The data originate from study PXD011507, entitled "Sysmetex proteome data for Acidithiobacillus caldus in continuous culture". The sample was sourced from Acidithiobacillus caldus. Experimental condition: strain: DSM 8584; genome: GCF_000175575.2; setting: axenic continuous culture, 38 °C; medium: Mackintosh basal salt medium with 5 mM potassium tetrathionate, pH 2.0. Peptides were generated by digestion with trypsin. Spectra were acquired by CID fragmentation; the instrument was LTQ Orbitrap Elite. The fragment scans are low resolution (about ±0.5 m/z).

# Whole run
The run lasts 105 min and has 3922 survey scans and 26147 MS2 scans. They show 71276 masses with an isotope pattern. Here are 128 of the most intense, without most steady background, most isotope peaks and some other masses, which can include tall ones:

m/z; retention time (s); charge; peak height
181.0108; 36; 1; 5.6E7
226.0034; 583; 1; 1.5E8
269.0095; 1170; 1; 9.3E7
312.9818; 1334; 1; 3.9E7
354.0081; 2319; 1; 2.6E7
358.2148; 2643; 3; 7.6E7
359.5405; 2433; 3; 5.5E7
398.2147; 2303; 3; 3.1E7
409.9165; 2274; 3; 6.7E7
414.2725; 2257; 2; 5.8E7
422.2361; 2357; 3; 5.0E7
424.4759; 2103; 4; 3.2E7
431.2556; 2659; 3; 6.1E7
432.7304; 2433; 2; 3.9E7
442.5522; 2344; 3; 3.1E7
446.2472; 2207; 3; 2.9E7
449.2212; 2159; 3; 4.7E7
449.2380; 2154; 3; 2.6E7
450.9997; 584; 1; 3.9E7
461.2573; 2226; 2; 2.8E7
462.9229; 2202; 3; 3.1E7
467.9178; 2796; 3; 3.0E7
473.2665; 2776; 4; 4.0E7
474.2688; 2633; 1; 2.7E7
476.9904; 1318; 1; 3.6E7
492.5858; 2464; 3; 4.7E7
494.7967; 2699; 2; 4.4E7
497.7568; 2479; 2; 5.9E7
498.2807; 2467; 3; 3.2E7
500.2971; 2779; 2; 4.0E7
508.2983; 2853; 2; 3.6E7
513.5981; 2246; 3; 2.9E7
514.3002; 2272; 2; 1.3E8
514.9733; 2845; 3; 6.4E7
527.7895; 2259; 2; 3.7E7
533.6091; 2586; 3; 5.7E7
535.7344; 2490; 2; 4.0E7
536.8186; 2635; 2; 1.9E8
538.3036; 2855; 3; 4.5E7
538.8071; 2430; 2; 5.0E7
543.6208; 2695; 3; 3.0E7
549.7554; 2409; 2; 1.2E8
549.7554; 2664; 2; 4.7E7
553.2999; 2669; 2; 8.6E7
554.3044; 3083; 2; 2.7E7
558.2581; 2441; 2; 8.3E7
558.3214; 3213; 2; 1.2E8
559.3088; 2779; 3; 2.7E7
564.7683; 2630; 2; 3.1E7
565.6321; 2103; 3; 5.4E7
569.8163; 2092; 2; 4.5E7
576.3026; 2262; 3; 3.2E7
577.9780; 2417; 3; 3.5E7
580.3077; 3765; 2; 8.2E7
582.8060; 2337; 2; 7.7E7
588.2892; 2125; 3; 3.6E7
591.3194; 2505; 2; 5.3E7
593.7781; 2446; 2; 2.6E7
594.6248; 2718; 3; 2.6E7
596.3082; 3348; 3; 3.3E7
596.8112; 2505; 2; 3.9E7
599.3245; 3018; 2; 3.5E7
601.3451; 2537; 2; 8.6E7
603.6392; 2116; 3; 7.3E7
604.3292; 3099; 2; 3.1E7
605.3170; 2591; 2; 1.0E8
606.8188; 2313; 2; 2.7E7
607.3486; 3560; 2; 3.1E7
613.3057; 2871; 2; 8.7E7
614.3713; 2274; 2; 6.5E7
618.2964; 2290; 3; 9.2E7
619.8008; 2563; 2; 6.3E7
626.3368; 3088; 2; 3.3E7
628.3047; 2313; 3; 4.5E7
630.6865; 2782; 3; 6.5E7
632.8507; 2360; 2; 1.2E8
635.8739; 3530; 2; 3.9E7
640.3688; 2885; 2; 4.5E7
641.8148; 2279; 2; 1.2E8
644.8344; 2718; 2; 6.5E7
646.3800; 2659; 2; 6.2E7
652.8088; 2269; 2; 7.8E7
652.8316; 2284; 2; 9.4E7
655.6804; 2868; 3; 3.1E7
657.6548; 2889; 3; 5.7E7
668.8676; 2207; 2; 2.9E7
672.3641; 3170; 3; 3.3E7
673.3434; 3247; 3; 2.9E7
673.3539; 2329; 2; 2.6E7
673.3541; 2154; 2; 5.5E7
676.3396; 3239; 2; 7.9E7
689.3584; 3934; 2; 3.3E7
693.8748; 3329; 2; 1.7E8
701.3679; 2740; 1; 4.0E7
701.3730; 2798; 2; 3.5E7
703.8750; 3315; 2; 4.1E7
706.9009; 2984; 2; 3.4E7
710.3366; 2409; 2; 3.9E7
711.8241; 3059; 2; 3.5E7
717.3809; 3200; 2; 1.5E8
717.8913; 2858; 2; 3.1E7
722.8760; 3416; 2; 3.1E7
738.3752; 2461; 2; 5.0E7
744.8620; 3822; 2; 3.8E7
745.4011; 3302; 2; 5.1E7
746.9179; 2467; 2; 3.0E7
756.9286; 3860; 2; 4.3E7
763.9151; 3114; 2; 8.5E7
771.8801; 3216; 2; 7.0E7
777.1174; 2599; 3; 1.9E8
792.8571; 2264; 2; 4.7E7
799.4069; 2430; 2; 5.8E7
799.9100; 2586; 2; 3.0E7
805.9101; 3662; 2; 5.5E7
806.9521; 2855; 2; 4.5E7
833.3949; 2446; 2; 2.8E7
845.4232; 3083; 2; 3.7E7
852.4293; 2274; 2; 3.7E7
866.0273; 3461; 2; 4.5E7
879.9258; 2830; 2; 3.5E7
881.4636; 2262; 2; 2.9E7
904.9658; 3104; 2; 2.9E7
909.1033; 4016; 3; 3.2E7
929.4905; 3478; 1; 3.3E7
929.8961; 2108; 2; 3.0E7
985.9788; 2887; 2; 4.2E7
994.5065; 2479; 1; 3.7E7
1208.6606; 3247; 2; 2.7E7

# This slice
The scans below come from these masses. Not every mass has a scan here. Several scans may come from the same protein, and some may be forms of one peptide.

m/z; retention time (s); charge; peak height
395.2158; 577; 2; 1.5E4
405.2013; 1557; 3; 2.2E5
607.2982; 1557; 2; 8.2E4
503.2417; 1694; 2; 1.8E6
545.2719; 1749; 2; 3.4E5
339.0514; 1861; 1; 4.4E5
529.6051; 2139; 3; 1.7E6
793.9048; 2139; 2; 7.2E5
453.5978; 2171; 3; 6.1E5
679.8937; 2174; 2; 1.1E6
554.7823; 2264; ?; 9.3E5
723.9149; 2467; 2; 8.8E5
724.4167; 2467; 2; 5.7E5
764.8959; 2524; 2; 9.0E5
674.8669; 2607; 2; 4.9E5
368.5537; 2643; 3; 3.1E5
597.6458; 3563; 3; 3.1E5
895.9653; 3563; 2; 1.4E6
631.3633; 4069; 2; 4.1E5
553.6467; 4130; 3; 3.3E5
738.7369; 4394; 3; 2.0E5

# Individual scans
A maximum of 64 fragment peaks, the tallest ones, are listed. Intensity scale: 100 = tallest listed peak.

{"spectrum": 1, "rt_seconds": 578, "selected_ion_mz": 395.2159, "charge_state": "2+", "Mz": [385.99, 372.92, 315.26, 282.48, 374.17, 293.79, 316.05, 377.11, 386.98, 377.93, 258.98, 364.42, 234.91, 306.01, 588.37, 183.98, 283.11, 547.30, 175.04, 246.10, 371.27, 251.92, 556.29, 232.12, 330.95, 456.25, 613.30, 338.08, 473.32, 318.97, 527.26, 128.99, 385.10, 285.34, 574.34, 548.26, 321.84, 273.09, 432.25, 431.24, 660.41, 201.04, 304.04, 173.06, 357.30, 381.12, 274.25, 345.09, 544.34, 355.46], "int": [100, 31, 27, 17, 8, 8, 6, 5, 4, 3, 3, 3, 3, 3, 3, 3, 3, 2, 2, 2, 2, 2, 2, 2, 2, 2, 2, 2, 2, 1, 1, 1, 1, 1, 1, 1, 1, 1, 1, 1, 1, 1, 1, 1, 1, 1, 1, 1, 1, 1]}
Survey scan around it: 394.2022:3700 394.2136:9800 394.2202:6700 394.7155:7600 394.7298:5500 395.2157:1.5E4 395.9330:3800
Top hit: QSSIGAAR
How sure: 0.90
From: diguanylate cyclase (BAE30_15015, A0A1E7YSC1)
Fragment ions:
ion	m/z
y1	175.04
y2	246.10
parent-H2O++	385.99

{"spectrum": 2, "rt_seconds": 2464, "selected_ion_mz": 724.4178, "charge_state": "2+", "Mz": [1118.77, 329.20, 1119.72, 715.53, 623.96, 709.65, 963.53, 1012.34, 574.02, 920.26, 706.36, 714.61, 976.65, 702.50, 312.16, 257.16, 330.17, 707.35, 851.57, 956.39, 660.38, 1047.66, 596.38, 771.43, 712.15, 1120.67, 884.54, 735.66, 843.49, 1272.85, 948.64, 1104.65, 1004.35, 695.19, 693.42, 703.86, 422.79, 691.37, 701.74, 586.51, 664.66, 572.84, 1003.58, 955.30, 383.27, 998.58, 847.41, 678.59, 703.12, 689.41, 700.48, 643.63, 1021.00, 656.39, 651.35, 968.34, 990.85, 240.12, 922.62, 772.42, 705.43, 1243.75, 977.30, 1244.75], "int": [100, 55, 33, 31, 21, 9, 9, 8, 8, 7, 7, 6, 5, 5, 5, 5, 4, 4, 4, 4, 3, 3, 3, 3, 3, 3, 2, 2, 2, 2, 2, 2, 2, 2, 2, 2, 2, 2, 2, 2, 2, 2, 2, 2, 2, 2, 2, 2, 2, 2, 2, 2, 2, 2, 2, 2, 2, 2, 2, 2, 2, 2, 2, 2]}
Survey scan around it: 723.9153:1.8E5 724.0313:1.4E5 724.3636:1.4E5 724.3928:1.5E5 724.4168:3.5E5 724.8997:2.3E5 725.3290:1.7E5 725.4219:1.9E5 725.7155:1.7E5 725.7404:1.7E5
Top hit: RGDPVAPIAAVGPAR as its M+1 isotope
How sure: 0.50
Alternative assignments: RGDPVAPLAAVGPAR as its M+1 isotope (0.50)
From: DNA topoisomerase (ATP-hydrolyzing) (B6UMN0)
Fragment ions, taking the likeliest candidate:
ion	m/z
y9	851.57
y12	1118.77
b3	329.20
b6	596.38
b7	693.42
b10	948.64
b11	1047.66
b12	1104.65
b3-NH3	312.16
y12 iso1	1119.72

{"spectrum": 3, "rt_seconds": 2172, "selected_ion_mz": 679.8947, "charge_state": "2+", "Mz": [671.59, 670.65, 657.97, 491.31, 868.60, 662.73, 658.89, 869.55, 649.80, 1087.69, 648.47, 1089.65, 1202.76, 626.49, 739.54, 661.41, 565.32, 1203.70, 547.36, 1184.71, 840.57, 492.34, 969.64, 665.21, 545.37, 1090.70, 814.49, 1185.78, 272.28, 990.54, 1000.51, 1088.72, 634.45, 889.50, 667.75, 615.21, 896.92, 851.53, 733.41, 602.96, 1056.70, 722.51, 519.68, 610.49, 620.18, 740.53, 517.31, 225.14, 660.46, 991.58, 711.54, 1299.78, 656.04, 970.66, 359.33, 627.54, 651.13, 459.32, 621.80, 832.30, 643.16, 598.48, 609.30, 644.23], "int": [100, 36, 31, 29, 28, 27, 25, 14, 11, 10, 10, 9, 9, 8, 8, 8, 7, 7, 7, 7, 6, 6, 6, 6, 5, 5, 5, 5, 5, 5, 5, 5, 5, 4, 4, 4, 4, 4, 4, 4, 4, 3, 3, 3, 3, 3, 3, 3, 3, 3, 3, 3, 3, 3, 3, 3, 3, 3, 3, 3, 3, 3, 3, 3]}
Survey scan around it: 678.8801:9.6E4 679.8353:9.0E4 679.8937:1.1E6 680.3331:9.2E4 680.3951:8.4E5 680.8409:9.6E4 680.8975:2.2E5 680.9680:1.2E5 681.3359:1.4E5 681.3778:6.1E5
Top hit: RIVTGVLETSQR
How sure: 0.99
From: diguanylate cyclase (BAE30_15015, A0A1E7YSC1)
Fragment ions:
ion	m/z
y4	491.31
y6	733.41
y8	889.50
y9	990.54
y10	1089.65
y10++	545.37
y11	1202.76
b6	626.49
b7	739.54
b8	868.60
b9	969.64
b10	1056.70
y7-H2O	814.49
b7-NH3	722.51
b8-NH3	851.53
a6	598.48
a7	711.54
a8	840.57
parent-H2O++	670.65
y4 iso1	492.34
b6 iso1	627.54
b7 iso1	740.53
b8 iso1	869.55
b9 iso1	970.66
y9 iso1	991.58
y10 iso1	1090.70
y11 iso1	1203.70

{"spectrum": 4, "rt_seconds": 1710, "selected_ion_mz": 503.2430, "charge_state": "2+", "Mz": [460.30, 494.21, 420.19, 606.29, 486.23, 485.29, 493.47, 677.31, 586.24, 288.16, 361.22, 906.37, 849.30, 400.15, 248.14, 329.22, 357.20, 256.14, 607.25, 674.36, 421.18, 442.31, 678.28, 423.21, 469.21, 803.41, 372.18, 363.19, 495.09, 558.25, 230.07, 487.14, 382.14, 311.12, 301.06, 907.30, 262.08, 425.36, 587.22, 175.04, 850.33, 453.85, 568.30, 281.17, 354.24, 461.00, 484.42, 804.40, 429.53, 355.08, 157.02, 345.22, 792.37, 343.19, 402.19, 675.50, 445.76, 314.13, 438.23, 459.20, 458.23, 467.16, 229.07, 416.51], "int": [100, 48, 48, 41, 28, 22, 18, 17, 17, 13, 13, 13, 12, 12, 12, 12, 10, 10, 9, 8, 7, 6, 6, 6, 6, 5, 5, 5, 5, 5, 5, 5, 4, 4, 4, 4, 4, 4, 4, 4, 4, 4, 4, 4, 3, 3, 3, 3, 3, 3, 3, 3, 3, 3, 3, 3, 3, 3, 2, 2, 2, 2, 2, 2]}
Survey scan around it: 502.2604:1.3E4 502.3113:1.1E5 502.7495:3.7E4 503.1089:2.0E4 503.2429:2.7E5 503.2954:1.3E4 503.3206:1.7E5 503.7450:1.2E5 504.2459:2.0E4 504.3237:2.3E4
Top hit: VGGDAWGTSR
How sure: 0.99
From: Cytochrome o ubiquinol oxidase subunit I (BAE27_09445, A0A1E7YLN5)
Fragment ions:
ion	m/z
y1	175.04
y2	262.08
y3	363.19
y4	420.19
y5	606.29
y6	677.31
y7	792.37
y8	849.30
y9	906.37
b4	329.22
b5	400.15
b6	586.24
y3-H2O	345.22
y4-H2O	402.19
b4-H2O	311.12
b5-H2O	382.14
b6-H2O	568.30
a4	301.06
a5	372.18
a6	558.25
parent-H2O++	494.21
y4 iso1	421.18
b6 iso1	587.22
y5 iso1	607.25
y6 iso1	678.28
y8 iso1	850.33
y9 iso1	907.30

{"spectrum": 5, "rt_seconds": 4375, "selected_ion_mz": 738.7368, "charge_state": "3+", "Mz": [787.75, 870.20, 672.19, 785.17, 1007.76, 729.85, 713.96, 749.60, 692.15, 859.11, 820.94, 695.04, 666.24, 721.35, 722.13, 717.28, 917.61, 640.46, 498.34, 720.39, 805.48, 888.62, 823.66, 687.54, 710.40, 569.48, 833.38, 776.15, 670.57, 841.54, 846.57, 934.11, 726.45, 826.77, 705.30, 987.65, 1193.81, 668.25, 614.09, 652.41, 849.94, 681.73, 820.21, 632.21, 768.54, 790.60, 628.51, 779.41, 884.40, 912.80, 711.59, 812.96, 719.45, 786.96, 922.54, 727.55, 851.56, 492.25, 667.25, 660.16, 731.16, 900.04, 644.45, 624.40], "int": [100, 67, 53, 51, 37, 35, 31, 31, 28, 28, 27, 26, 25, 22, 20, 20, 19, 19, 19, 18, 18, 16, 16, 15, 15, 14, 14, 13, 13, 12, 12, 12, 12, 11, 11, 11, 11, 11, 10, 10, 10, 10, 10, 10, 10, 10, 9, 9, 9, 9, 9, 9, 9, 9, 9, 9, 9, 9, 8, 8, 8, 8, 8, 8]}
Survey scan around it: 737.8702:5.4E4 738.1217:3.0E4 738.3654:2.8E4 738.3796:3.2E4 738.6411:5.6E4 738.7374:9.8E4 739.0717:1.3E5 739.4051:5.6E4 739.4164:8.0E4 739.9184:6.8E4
Top hit: SIFQGLAASLREDGEAAPILR
How sure: 0.99
From: diguanylate cyclase (BAE30_15015, A0A1E7YSC1)
Fragment ions:
ion	m/z
y4	498.34
y5	569.48
y6	640.46
y11++	614.09
y12++	670.57
y13++	713.96
y14++	749.60
y15++	785.17
y16++	841.54
y17++	870.20
y18++	934.11
y19++	1007.76
y19+++	672.19
b7	717.28
b13++	695.04
b15++	787.75
b16++	823.66
b17++	859.11

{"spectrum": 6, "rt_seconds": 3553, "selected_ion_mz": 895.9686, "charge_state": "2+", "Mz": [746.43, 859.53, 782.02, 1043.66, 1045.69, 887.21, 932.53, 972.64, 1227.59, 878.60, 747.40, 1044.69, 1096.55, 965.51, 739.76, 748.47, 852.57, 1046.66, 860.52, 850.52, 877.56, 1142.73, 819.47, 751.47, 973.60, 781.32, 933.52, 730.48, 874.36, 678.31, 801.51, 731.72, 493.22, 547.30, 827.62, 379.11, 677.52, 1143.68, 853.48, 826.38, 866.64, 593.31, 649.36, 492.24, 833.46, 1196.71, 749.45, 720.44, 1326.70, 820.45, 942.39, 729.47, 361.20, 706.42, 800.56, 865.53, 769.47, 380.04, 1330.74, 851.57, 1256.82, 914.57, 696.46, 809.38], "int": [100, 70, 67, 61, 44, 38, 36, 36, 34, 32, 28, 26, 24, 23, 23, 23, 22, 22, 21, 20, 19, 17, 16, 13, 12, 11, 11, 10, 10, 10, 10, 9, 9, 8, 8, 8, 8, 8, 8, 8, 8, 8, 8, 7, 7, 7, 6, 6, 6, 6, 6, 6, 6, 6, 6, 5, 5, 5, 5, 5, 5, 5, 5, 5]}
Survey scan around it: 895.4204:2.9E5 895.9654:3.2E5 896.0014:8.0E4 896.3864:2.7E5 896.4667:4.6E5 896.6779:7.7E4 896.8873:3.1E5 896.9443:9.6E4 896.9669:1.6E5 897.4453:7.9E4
Top hit: YGGEELVALLPNSTAEK
How sure: 0.90
From: diguanylate cyclase (BAE30_15015, A0A1E7YSC1)
Fragment ions:
ion	m/z
y7	746.43
y8	859.53
y9	972.64
y10	1043.66
b7	748.47
b8	819.47
b9	932.53
b10	1045.69
b12	1256.82
y7-NH3	729.47
b7-H2O	730.48
b8-H2O	801.51
b9-H2O	914.57
b13-NH3	1326.70
a7	720.44
y11 or b11	1142.73
parent-H2O++	887.21
y7 iso1	747.40
b7 iso1	749.45
b8 iso1	820.45
y8 iso1	860.52
b9 iso1	933.52
y9 iso1	973.60
y10 iso1	1044.69
b10 iso1	1046.66

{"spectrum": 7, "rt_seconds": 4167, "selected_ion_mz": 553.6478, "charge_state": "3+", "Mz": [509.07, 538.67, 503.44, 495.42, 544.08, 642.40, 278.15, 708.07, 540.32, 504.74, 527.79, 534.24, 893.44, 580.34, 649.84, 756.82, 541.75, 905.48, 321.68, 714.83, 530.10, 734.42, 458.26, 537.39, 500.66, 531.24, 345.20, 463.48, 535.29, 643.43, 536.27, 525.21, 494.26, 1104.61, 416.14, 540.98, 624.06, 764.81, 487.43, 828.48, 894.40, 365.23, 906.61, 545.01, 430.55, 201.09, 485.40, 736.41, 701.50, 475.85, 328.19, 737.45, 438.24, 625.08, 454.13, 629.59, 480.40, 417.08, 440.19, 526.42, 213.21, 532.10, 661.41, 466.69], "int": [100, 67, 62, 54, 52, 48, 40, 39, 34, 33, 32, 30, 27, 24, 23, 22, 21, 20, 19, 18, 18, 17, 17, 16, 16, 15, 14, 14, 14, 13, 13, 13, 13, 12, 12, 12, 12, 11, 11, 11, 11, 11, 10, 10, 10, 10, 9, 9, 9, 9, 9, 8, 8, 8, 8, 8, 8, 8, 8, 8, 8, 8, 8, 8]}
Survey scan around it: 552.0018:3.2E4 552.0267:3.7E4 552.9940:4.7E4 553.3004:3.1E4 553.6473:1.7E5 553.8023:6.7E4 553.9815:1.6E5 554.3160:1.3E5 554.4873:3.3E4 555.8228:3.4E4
Top hit: MLVHVPGPWSPLLGR
How sure: 0.99
From: Cytochrome o ubiquinol oxidase subunit I (BAE27_09445, A0A1E7YLN5)
Fragment ions:
ion	m/z
y3	345.20
y4	458.26
y5++	278.15
y6	642.40
y6++	321.68
y7	828.48
y8++	463.48
y10++	540.32
y13++	708.07
y14++	764.81
b5	580.34
b7	734.42
b8++	416.14
b9++	509.07
b10	1104.61
b13++	714.83
y3-NH3	328.19
y4-H2O	440.19
y5-H2O	537.39
b10-H2O++	544.08
y6 iso1	643.43

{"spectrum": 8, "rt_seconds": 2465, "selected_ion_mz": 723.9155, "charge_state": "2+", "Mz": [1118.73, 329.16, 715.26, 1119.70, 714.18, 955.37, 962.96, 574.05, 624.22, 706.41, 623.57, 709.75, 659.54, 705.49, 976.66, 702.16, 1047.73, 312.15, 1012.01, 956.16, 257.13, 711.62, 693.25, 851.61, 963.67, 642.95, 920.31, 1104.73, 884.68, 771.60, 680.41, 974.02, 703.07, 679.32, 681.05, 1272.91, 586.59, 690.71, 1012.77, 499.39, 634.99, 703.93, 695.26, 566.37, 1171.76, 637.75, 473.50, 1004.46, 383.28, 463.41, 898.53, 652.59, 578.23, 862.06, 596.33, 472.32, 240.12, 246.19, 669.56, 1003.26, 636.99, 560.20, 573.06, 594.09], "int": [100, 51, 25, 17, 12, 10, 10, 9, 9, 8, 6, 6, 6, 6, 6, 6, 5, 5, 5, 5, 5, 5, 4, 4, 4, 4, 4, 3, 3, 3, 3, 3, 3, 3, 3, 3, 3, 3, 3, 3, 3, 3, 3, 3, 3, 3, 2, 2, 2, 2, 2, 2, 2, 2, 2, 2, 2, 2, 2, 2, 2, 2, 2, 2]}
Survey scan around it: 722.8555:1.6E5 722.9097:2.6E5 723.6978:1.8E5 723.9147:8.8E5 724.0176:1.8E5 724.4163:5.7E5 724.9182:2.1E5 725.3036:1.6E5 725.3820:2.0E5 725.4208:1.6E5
Top hit: RGDPVAPIAAVGPAR
How sure: 0.50
Alternative assignments: RGDPVAPLAAVGPAR (0.50)
From: DNA topoisomerase (ATP-hydrolyzing) (B6UMN0)
Fragment ions, taking the likeliest candidate:
ion	m/z
y2	246.19
y5	499.39
y9	851.61
y12	1118.73
b3	329.16
b6	596.33
b11	1047.73
b12	1104.73
y4-NH3	383.28
y7-NH3	624.22
b3-NH3	312.15
b6-H2O	578.23
parent-H2O++	715.26
y12 iso1	1119.70

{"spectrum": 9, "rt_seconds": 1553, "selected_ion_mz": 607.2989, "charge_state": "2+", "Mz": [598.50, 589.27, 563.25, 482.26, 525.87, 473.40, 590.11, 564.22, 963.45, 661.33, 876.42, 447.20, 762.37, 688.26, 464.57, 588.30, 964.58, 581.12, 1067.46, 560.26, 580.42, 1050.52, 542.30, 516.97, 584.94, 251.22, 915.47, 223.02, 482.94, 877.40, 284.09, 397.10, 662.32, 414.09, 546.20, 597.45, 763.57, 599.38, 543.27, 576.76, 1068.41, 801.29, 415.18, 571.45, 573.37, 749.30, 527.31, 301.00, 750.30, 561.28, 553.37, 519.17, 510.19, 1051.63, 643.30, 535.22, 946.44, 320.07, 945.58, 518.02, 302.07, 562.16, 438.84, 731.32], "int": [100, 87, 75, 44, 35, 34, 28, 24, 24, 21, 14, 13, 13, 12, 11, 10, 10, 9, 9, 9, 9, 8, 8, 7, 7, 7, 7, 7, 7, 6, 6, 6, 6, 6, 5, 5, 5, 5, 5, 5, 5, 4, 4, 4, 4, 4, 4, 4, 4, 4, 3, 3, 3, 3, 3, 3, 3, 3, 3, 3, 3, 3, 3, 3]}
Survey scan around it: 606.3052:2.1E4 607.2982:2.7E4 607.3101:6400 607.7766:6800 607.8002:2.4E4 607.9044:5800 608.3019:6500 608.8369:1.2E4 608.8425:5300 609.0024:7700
Top hit: YSSNTTLYHK
How sure: 0.99
From: diguanylate cyclase (BAE30_15015, A0A1E7YSC1)
Fragment ions:
ion	m/z
y2	284.09
y3	447.20
y4	560.26
y5	661.33
y6	762.37
y7	876.42
y7++	438.84
y8	963.45
y8++	482.26
y9	1050.52
y9++	525.87
b2	251.22
b9	1067.46
y4-H2O	542.30
y5-H2O	643.30
y8-NH3	946.44
y8-H2O++	473.40
b3-H2O	320.07
b5-H2O	535.22
b7-H2O	749.30
a2	223.02
parent-H2O++	598.50
y4 iso1	561.28
y5 iso1	662.32
y6 iso1	763.57
y7 iso1	877.40
y8 iso1	964.58
y9 iso1	1051.63
b9 iso1	1068.41

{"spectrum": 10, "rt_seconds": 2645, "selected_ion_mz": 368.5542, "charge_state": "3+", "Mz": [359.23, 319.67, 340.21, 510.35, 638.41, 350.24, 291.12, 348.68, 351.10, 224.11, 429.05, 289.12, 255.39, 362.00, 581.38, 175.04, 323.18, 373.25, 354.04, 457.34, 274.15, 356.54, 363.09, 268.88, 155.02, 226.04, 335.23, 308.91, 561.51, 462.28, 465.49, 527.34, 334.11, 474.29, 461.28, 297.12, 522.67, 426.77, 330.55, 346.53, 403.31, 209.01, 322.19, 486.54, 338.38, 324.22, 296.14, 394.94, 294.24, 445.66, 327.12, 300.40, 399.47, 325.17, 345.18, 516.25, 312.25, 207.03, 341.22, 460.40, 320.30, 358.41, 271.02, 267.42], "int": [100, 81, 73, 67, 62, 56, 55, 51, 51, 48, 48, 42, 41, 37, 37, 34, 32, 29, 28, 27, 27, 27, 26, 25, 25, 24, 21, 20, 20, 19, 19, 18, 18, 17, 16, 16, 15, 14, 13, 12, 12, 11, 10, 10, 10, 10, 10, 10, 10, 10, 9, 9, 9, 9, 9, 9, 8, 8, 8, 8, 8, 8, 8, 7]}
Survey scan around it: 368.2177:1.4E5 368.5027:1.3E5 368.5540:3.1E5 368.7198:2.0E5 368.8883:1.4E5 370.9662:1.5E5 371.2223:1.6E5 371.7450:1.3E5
Top hit: RGLAEVFRR
How sure: 0.80
From: diguanylate cyclase (BAE30_15015, A0A1E7YSC1), if the peptide is right
Fragment ions:
ion	m/z
y1	175.04
y4++	289.12
y5++	354.04
y8++	474.29
b3	327.12
b5	527.34
y3-H2O	460.40
b8++ or y8-H2O++	465.49

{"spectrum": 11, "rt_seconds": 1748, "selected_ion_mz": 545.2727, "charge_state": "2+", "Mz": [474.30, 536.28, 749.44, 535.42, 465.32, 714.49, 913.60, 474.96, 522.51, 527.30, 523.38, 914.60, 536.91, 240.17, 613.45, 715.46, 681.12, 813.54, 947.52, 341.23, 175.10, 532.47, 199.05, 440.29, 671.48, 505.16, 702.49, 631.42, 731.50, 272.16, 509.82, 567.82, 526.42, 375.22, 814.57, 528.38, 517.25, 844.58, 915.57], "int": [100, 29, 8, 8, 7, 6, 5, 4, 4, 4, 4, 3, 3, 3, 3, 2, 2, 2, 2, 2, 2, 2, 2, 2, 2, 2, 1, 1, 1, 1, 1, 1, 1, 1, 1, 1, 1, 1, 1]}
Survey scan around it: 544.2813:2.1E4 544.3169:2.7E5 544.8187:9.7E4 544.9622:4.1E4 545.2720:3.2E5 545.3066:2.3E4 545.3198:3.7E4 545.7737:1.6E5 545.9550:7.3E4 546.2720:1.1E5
Top hit: AAPTPENYAR
How sure: 0.99
From: diguanylate cyclase (BAE30_15015, A0A1E7YSC1)
Fragment ions:
ion	m/z
y1	175.10
y6	749.44
y8	947.52
y8++	474.30
b3	240.17
b4	341.23
y8-H2O++	465.32
parent-H2O++	536.28

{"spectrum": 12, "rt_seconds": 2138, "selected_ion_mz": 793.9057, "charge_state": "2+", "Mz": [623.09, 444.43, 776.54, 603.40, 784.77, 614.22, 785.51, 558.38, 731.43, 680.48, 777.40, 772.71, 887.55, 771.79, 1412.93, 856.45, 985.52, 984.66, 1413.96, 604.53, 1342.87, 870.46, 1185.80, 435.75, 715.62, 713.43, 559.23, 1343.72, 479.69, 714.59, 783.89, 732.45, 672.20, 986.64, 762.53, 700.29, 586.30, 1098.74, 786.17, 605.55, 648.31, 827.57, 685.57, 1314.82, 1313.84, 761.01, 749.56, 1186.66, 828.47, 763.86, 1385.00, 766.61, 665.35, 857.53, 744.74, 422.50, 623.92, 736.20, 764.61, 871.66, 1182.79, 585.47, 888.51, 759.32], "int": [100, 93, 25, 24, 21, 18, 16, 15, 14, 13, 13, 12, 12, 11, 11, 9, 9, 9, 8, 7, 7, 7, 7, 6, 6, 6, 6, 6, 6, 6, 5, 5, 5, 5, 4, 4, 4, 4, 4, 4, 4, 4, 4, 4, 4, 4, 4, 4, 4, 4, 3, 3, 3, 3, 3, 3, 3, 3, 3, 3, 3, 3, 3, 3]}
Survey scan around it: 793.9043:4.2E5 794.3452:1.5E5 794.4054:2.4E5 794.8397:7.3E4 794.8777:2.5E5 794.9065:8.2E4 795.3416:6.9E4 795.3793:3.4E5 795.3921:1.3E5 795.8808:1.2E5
Top hit: VQDELDRQPTMVR
How sure: 0.99
From: diguanylate cyclase (BAE30_15015, A0A1E7YSC1)
Fragment ions:
ion	m/z
y5	603.40
y6	731.43
y7	887.55
y7++	444.43
y9++	558.38
y10++	623.09
y11++	680.48
b6	700.29
b7	856.45
b12	1412.93
y5-NH3	586.30
y6-H2O	713.43
y7-NH3	870.46
y8-NH3	985.52
b8 or y8-H2O	984.66
parent-H2O++	784.77
y5 iso1	604.53
y6 iso1	732.45
b7 iso1	857.53
y7 iso1	888.51
y8-NH3 iso1	986.64
b12 iso1	1413.96

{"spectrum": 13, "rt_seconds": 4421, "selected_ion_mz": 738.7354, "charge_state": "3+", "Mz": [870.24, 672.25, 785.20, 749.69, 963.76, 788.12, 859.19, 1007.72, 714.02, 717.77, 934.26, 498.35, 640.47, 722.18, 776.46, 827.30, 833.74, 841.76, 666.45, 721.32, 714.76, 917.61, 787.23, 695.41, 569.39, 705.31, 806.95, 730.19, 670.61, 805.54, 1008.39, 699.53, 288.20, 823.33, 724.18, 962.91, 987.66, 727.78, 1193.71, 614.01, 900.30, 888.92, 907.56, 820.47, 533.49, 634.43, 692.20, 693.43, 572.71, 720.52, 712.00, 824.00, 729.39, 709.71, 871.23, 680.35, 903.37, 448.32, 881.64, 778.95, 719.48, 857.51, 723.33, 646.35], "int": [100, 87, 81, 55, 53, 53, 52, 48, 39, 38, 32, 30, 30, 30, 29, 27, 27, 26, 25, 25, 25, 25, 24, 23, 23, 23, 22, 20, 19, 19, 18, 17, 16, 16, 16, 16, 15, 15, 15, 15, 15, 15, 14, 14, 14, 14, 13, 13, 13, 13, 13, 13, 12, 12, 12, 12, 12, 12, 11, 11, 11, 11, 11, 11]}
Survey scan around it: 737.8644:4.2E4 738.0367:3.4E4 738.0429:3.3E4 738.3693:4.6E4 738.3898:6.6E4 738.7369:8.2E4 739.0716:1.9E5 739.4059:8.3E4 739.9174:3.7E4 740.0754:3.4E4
The same precursor as scan 5. Recurring here: that scan's y13++, y14++, y15++, y16++, y17++, y18++, y19++ and y19+++.
Top hit: SIFQGLAASLREDGEAAPILR
How sure: 0.99
From: diguanylate cyclase (BAE30_15015, A0A1E7YSC1)
Fragment ions:
ion	m/z
y2	288.20
y4	498.35
y5	569.39
y6	640.47
y11++	614.01
y12++	670.61
y13++	714.02
y14++	749.69
y15++	785.20
y16++	841.76
y17++	870.24
y18++	934.26
y19++	1007.72
y19+++	672.25
b6	646.35
b15++	788.12
b16++	823.33
b17++	859.19
b18++	907.56
b19++	963.76
b9-H2O	857.51
b15-H2O++	778.95

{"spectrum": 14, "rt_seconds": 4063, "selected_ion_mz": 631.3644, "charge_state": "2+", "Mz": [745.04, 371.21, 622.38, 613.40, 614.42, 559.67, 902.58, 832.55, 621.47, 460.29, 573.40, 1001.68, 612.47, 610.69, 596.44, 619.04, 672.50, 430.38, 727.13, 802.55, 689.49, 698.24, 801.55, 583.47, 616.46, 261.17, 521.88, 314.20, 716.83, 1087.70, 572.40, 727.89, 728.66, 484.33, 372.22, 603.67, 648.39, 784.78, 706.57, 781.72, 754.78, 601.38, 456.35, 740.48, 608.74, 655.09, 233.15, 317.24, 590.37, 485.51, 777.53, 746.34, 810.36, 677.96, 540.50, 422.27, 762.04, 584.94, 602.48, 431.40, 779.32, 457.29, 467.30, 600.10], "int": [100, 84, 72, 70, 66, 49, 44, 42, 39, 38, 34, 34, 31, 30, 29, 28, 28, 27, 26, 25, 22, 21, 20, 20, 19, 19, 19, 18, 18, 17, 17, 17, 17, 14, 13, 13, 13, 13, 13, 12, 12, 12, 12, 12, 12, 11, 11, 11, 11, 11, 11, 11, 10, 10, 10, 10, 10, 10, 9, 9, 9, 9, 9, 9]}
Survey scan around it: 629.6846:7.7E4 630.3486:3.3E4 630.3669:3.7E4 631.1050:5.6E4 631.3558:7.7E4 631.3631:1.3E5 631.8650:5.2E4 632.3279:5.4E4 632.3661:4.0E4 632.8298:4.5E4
Top hit: IFVTEVLDAVR
How sure: 0.99
From: Transcriptional regulator (BAE27_08970, A0A1E7YMD5)
Fragment ions:
ion	m/z
y4	460.29
y5	573.40
y6	672.50
y7	801.55
y8	902.58
y9	1001.68
b2	261.17
b5	590.37
b6	689.49
b7	802.55
b10	1087.70
b5-H2O	572.40
a2	233.15
parent-H2O++	622.38

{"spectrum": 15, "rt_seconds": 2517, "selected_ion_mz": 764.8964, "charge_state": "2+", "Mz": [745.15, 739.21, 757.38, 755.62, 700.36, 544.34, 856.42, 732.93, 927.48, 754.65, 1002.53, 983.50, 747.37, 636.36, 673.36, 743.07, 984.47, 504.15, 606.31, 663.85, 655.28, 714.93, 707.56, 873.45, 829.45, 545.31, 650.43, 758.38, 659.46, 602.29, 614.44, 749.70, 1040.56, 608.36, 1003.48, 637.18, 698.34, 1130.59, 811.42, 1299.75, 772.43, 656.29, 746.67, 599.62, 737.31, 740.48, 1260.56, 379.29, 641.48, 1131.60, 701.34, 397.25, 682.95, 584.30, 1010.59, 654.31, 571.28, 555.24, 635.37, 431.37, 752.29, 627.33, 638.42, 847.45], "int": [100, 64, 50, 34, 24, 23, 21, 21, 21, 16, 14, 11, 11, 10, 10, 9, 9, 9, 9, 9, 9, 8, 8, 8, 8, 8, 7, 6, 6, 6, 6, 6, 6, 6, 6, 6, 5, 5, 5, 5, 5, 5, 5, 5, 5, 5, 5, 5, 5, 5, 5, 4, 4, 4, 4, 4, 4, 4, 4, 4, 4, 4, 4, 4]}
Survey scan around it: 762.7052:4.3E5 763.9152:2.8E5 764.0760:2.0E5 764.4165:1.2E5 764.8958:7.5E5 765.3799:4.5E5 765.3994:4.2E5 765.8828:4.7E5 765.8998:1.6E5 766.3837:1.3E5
Top hit: TQQMLAVGPGDNGIK
How sure: 0.99
From: Cytochrome o ubiquinol oxidase subunit I (BAE27_09445, A0A1E7YLN5)
Fragment ions:
ion	m/z
y4	431.37
y7	700.36
y8	757.38
y8++	379.29
y9	856.42
y10	927.48
y11	1040.56
y13	1299.75
y13++	650.43
b5	602.29
b6	673.36
b7	772.43
b8	829.45
b10	983.50
b5-H2O	584.30
b6-H2O	655.28
b8-H2O	811.42
parent-H2O++	755.62
y7 iso1	701.34
y8 iso1	758.38

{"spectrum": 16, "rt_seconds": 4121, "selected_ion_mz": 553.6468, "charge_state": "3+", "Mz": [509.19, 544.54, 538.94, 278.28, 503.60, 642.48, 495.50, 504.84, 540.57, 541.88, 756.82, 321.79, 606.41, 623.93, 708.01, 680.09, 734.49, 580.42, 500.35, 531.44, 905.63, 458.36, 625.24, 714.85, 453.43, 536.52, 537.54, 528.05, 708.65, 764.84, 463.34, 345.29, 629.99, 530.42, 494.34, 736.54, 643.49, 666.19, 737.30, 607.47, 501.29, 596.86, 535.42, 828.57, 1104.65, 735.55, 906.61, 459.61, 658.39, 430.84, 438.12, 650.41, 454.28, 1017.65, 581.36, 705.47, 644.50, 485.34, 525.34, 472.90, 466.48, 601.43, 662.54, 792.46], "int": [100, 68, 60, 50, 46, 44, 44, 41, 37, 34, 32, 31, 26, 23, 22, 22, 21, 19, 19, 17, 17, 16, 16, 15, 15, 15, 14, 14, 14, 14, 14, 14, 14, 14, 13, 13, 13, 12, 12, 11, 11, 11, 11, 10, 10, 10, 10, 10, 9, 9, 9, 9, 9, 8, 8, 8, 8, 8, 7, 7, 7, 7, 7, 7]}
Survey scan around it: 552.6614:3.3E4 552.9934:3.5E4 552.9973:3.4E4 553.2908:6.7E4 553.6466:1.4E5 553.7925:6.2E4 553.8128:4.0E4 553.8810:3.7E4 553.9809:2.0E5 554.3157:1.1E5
Same precursor as scan 7. Shared peaks include that scan's y4, y5++, y6, y6++, y7, y10++, y13++ and y14++.
Top hit: MLVHVPGPWSPLLGR
How sure: 0.99
From: Cytochrome o ubiquinol oxidase subunit I (BAE27_09445, A0A1E7YLN5)
Fragment ions:
ion	m/z
y3	345.29
y4	458.36
y5++	278.28
y6	642.48
y6++	321.79
y7	828.57
y10++	540.57
y13++	708.01
y14++	764.84
b5	580.42
b7	734.49
b9	1017.65
b9++	509.19
b10	1104.65
b11++	601.43
b13++	714.85
y13-H2O+++	466.48
b9-H2O++	500.35
b13-H2O++	705.47
y8++ or b4-H2O	463.34
b5 iso1	581.36
y6 iso1	643.49
b7 iso1	735.55

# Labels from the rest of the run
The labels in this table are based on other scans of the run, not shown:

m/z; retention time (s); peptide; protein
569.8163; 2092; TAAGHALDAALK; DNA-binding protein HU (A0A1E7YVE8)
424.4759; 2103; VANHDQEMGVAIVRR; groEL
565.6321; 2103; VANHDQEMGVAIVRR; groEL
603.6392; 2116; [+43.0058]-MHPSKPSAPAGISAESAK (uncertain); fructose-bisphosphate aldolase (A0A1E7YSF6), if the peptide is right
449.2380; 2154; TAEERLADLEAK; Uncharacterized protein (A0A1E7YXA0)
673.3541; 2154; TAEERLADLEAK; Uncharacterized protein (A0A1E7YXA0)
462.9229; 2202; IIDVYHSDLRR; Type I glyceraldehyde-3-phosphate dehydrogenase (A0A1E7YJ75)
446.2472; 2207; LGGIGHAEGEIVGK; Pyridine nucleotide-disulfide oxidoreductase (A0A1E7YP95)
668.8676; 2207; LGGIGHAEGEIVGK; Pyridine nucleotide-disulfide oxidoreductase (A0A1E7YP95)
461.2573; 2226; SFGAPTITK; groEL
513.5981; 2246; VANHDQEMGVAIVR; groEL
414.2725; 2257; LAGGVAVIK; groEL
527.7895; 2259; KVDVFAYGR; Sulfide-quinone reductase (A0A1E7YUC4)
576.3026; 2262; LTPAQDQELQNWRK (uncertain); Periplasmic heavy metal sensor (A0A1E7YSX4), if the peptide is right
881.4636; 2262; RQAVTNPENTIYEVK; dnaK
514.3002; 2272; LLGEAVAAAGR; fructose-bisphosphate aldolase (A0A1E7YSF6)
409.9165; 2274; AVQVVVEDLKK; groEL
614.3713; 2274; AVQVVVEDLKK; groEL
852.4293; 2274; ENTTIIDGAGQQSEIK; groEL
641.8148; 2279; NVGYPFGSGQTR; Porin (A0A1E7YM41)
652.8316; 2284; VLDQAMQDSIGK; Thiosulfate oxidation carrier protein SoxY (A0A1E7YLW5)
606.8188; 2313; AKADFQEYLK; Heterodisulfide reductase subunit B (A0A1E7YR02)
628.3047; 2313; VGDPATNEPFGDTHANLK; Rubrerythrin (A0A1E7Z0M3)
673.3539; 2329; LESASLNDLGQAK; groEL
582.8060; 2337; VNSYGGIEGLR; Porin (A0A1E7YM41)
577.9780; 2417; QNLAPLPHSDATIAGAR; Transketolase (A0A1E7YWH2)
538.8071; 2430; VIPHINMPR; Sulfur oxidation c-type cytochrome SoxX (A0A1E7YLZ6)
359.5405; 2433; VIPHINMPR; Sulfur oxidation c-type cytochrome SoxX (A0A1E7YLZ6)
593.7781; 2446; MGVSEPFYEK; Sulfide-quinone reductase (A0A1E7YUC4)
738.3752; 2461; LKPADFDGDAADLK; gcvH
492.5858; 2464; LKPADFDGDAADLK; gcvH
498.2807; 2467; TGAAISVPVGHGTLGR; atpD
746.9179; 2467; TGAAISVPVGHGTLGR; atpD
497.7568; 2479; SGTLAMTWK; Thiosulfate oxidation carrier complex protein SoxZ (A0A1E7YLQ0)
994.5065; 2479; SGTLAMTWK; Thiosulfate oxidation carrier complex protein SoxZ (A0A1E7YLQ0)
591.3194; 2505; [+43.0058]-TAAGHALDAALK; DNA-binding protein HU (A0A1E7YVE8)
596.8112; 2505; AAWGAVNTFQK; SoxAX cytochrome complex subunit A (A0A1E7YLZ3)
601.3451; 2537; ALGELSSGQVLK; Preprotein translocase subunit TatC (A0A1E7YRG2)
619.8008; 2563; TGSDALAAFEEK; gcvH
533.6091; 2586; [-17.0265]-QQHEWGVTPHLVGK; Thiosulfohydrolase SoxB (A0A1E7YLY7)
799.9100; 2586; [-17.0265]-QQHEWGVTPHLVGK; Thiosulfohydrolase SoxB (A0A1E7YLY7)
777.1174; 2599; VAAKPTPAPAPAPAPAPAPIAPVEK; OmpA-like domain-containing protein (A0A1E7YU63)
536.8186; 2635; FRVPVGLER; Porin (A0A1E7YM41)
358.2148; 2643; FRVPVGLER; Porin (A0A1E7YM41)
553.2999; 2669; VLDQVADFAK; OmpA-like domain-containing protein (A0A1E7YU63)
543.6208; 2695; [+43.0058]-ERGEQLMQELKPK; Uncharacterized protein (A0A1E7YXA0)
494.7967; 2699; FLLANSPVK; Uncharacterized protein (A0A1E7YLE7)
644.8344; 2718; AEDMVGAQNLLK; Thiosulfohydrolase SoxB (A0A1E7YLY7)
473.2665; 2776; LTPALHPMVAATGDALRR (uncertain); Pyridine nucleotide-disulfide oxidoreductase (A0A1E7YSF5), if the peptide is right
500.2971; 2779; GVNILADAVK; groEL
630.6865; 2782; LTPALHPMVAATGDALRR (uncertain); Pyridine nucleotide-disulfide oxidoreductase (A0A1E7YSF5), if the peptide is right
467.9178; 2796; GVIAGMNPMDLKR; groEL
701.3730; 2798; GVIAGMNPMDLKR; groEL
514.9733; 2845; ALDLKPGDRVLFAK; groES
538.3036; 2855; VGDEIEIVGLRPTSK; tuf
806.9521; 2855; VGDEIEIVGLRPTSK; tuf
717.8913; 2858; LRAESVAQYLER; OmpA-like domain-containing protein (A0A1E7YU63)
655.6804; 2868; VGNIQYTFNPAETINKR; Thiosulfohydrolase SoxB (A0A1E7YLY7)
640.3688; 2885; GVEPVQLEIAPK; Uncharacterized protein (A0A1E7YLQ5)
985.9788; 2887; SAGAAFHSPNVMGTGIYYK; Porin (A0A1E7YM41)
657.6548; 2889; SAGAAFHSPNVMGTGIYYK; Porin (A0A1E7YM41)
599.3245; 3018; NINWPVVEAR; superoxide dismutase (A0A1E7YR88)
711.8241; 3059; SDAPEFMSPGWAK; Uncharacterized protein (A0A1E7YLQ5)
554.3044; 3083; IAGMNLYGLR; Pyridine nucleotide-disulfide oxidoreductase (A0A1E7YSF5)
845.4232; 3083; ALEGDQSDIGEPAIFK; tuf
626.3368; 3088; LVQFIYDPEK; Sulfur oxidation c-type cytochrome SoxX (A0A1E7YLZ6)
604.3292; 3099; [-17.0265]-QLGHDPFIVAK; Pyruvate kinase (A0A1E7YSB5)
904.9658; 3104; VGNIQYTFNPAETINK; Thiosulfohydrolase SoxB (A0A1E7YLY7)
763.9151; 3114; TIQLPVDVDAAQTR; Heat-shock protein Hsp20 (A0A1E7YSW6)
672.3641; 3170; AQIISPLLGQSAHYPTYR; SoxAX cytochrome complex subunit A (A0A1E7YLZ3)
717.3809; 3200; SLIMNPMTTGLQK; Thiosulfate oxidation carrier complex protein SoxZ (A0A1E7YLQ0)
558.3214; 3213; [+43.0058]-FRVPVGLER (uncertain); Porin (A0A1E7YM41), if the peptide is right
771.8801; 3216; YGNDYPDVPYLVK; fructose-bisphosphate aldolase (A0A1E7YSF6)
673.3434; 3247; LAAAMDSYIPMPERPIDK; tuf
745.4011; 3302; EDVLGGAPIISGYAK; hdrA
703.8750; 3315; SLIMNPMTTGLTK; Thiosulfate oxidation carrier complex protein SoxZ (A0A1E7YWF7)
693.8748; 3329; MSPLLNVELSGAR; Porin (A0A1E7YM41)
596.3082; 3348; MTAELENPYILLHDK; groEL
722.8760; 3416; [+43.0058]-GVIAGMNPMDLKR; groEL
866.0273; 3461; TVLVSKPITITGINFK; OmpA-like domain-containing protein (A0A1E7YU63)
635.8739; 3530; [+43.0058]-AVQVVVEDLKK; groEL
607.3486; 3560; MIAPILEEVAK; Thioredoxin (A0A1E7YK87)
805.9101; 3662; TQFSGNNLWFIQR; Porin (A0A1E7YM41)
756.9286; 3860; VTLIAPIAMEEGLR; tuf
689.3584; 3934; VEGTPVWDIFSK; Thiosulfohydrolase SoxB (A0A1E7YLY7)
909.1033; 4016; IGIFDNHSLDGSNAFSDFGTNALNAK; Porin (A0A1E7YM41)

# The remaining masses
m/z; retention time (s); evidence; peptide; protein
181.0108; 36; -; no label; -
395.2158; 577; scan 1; QSSIGAAR; diguanylate cyclase (A0A1E7YSC1)
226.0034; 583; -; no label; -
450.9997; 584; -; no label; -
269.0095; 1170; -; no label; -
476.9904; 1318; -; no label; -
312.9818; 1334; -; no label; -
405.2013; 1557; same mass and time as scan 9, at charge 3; YSSNTTLYHK; diguanylate cyclase (A0A1E7YSC1)
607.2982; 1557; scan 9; YSSNTTLYHK; diguanylate cyclase (A0A1E7YSC1)
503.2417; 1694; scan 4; VGGDAWGTSR; Cytochrome o ubiquinol oxidase subunit I (A0A1E7YLN5)
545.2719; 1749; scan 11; AAPTPENYAR; diguanylate cyclase (A0A1E7YSC1)
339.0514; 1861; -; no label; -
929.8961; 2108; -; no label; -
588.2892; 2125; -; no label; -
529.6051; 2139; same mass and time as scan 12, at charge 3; VQDELDRQPTMVR; diguanylate cyclase (A0A1E7YSC1)
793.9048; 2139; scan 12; VQDELDRQPTMVR; diguanylate cyclase (A0A1E7YSC1)
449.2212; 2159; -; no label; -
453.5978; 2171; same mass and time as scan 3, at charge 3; RIVTGVLETSQR; diguanylate cyclase (A0A1E7YSC1)
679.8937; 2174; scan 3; RIVTGVLETSQR; diguanylate cyclase (A0A1E7YSC1)
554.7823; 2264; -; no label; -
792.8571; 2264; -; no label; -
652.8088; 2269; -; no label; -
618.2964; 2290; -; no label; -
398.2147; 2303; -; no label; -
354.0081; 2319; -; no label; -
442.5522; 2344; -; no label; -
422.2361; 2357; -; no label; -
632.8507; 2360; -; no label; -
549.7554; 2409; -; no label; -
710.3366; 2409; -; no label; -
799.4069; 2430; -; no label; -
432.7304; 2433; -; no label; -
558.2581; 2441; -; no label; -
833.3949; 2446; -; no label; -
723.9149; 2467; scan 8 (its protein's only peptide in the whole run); RGDPVAPIAAVGPAR (I or L uncertain); DNA topoisomerase (ATP-hydrolyzing) (B6UMN0) (rests on one peptide)
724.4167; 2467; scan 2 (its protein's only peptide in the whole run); RGDPVAPIAAVGPAR as its M+1 isotope (I or L uncertain); DNA topoisomerase (ATP-hydrolyzing) (B6UMN0) (rests on one peptide)
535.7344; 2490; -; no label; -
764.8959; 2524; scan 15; TQQMLAVGPGDNGIK; Cytochrome o ubiquinol oxidase subunit I (A0A1E7YLN5)
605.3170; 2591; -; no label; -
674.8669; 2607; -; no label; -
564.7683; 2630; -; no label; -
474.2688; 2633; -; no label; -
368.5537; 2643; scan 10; RGLAEVFRR (uncertain); diguanylate cyclase (A0A1E7YSC1), if the peptide is right
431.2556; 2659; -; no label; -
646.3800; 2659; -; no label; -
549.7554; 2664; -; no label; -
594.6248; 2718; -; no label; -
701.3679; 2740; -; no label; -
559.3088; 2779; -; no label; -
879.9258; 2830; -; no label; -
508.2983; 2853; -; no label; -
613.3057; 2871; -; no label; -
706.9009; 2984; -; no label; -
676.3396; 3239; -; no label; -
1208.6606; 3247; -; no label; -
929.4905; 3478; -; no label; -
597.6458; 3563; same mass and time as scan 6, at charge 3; YGGEELVALLPNSTAEK; diguanylate cyclase (A0A1E7YSC1)
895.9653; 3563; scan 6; YGGEELVALLPNSTAEK; diguanylate cyclase (A0A1E7YSC1)
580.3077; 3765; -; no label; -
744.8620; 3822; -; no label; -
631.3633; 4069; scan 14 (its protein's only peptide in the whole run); IFVTEVLDAVR; Transcriptional regulator (A0A1E7YMD5) (rests on one peptide)
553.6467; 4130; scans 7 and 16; MLVHVPGPWSPLLGR; Cytochrome o ubiquinol oxidase subunit I (A0A1E7YLN5)
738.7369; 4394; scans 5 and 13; SIFQGLAASLREDGEAAPILR; diguanylate cyclase (A0A1E7YSC1)

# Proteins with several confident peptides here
- Scans 1, 3, 5, 6, 9, 11, 12 and 13: 7 peptides of diguanylate cyclase (BAE30_15015, A0A1E7YSC1). These scans cover residues 22-31, 102-111, 154-174, 274-281, 327-338, 456-472 and 480-492 of its 541 residues. Scan 10 may belong here too.
- Scans 4, 7, 15 and 16: 3 peptides of Cytochrome o ubiquinol oxidase subunit I (BAE27_09445, A0A1E7YLN5). These scans cover residues 1-15, 92-106 and 548-557 of its 712 residues.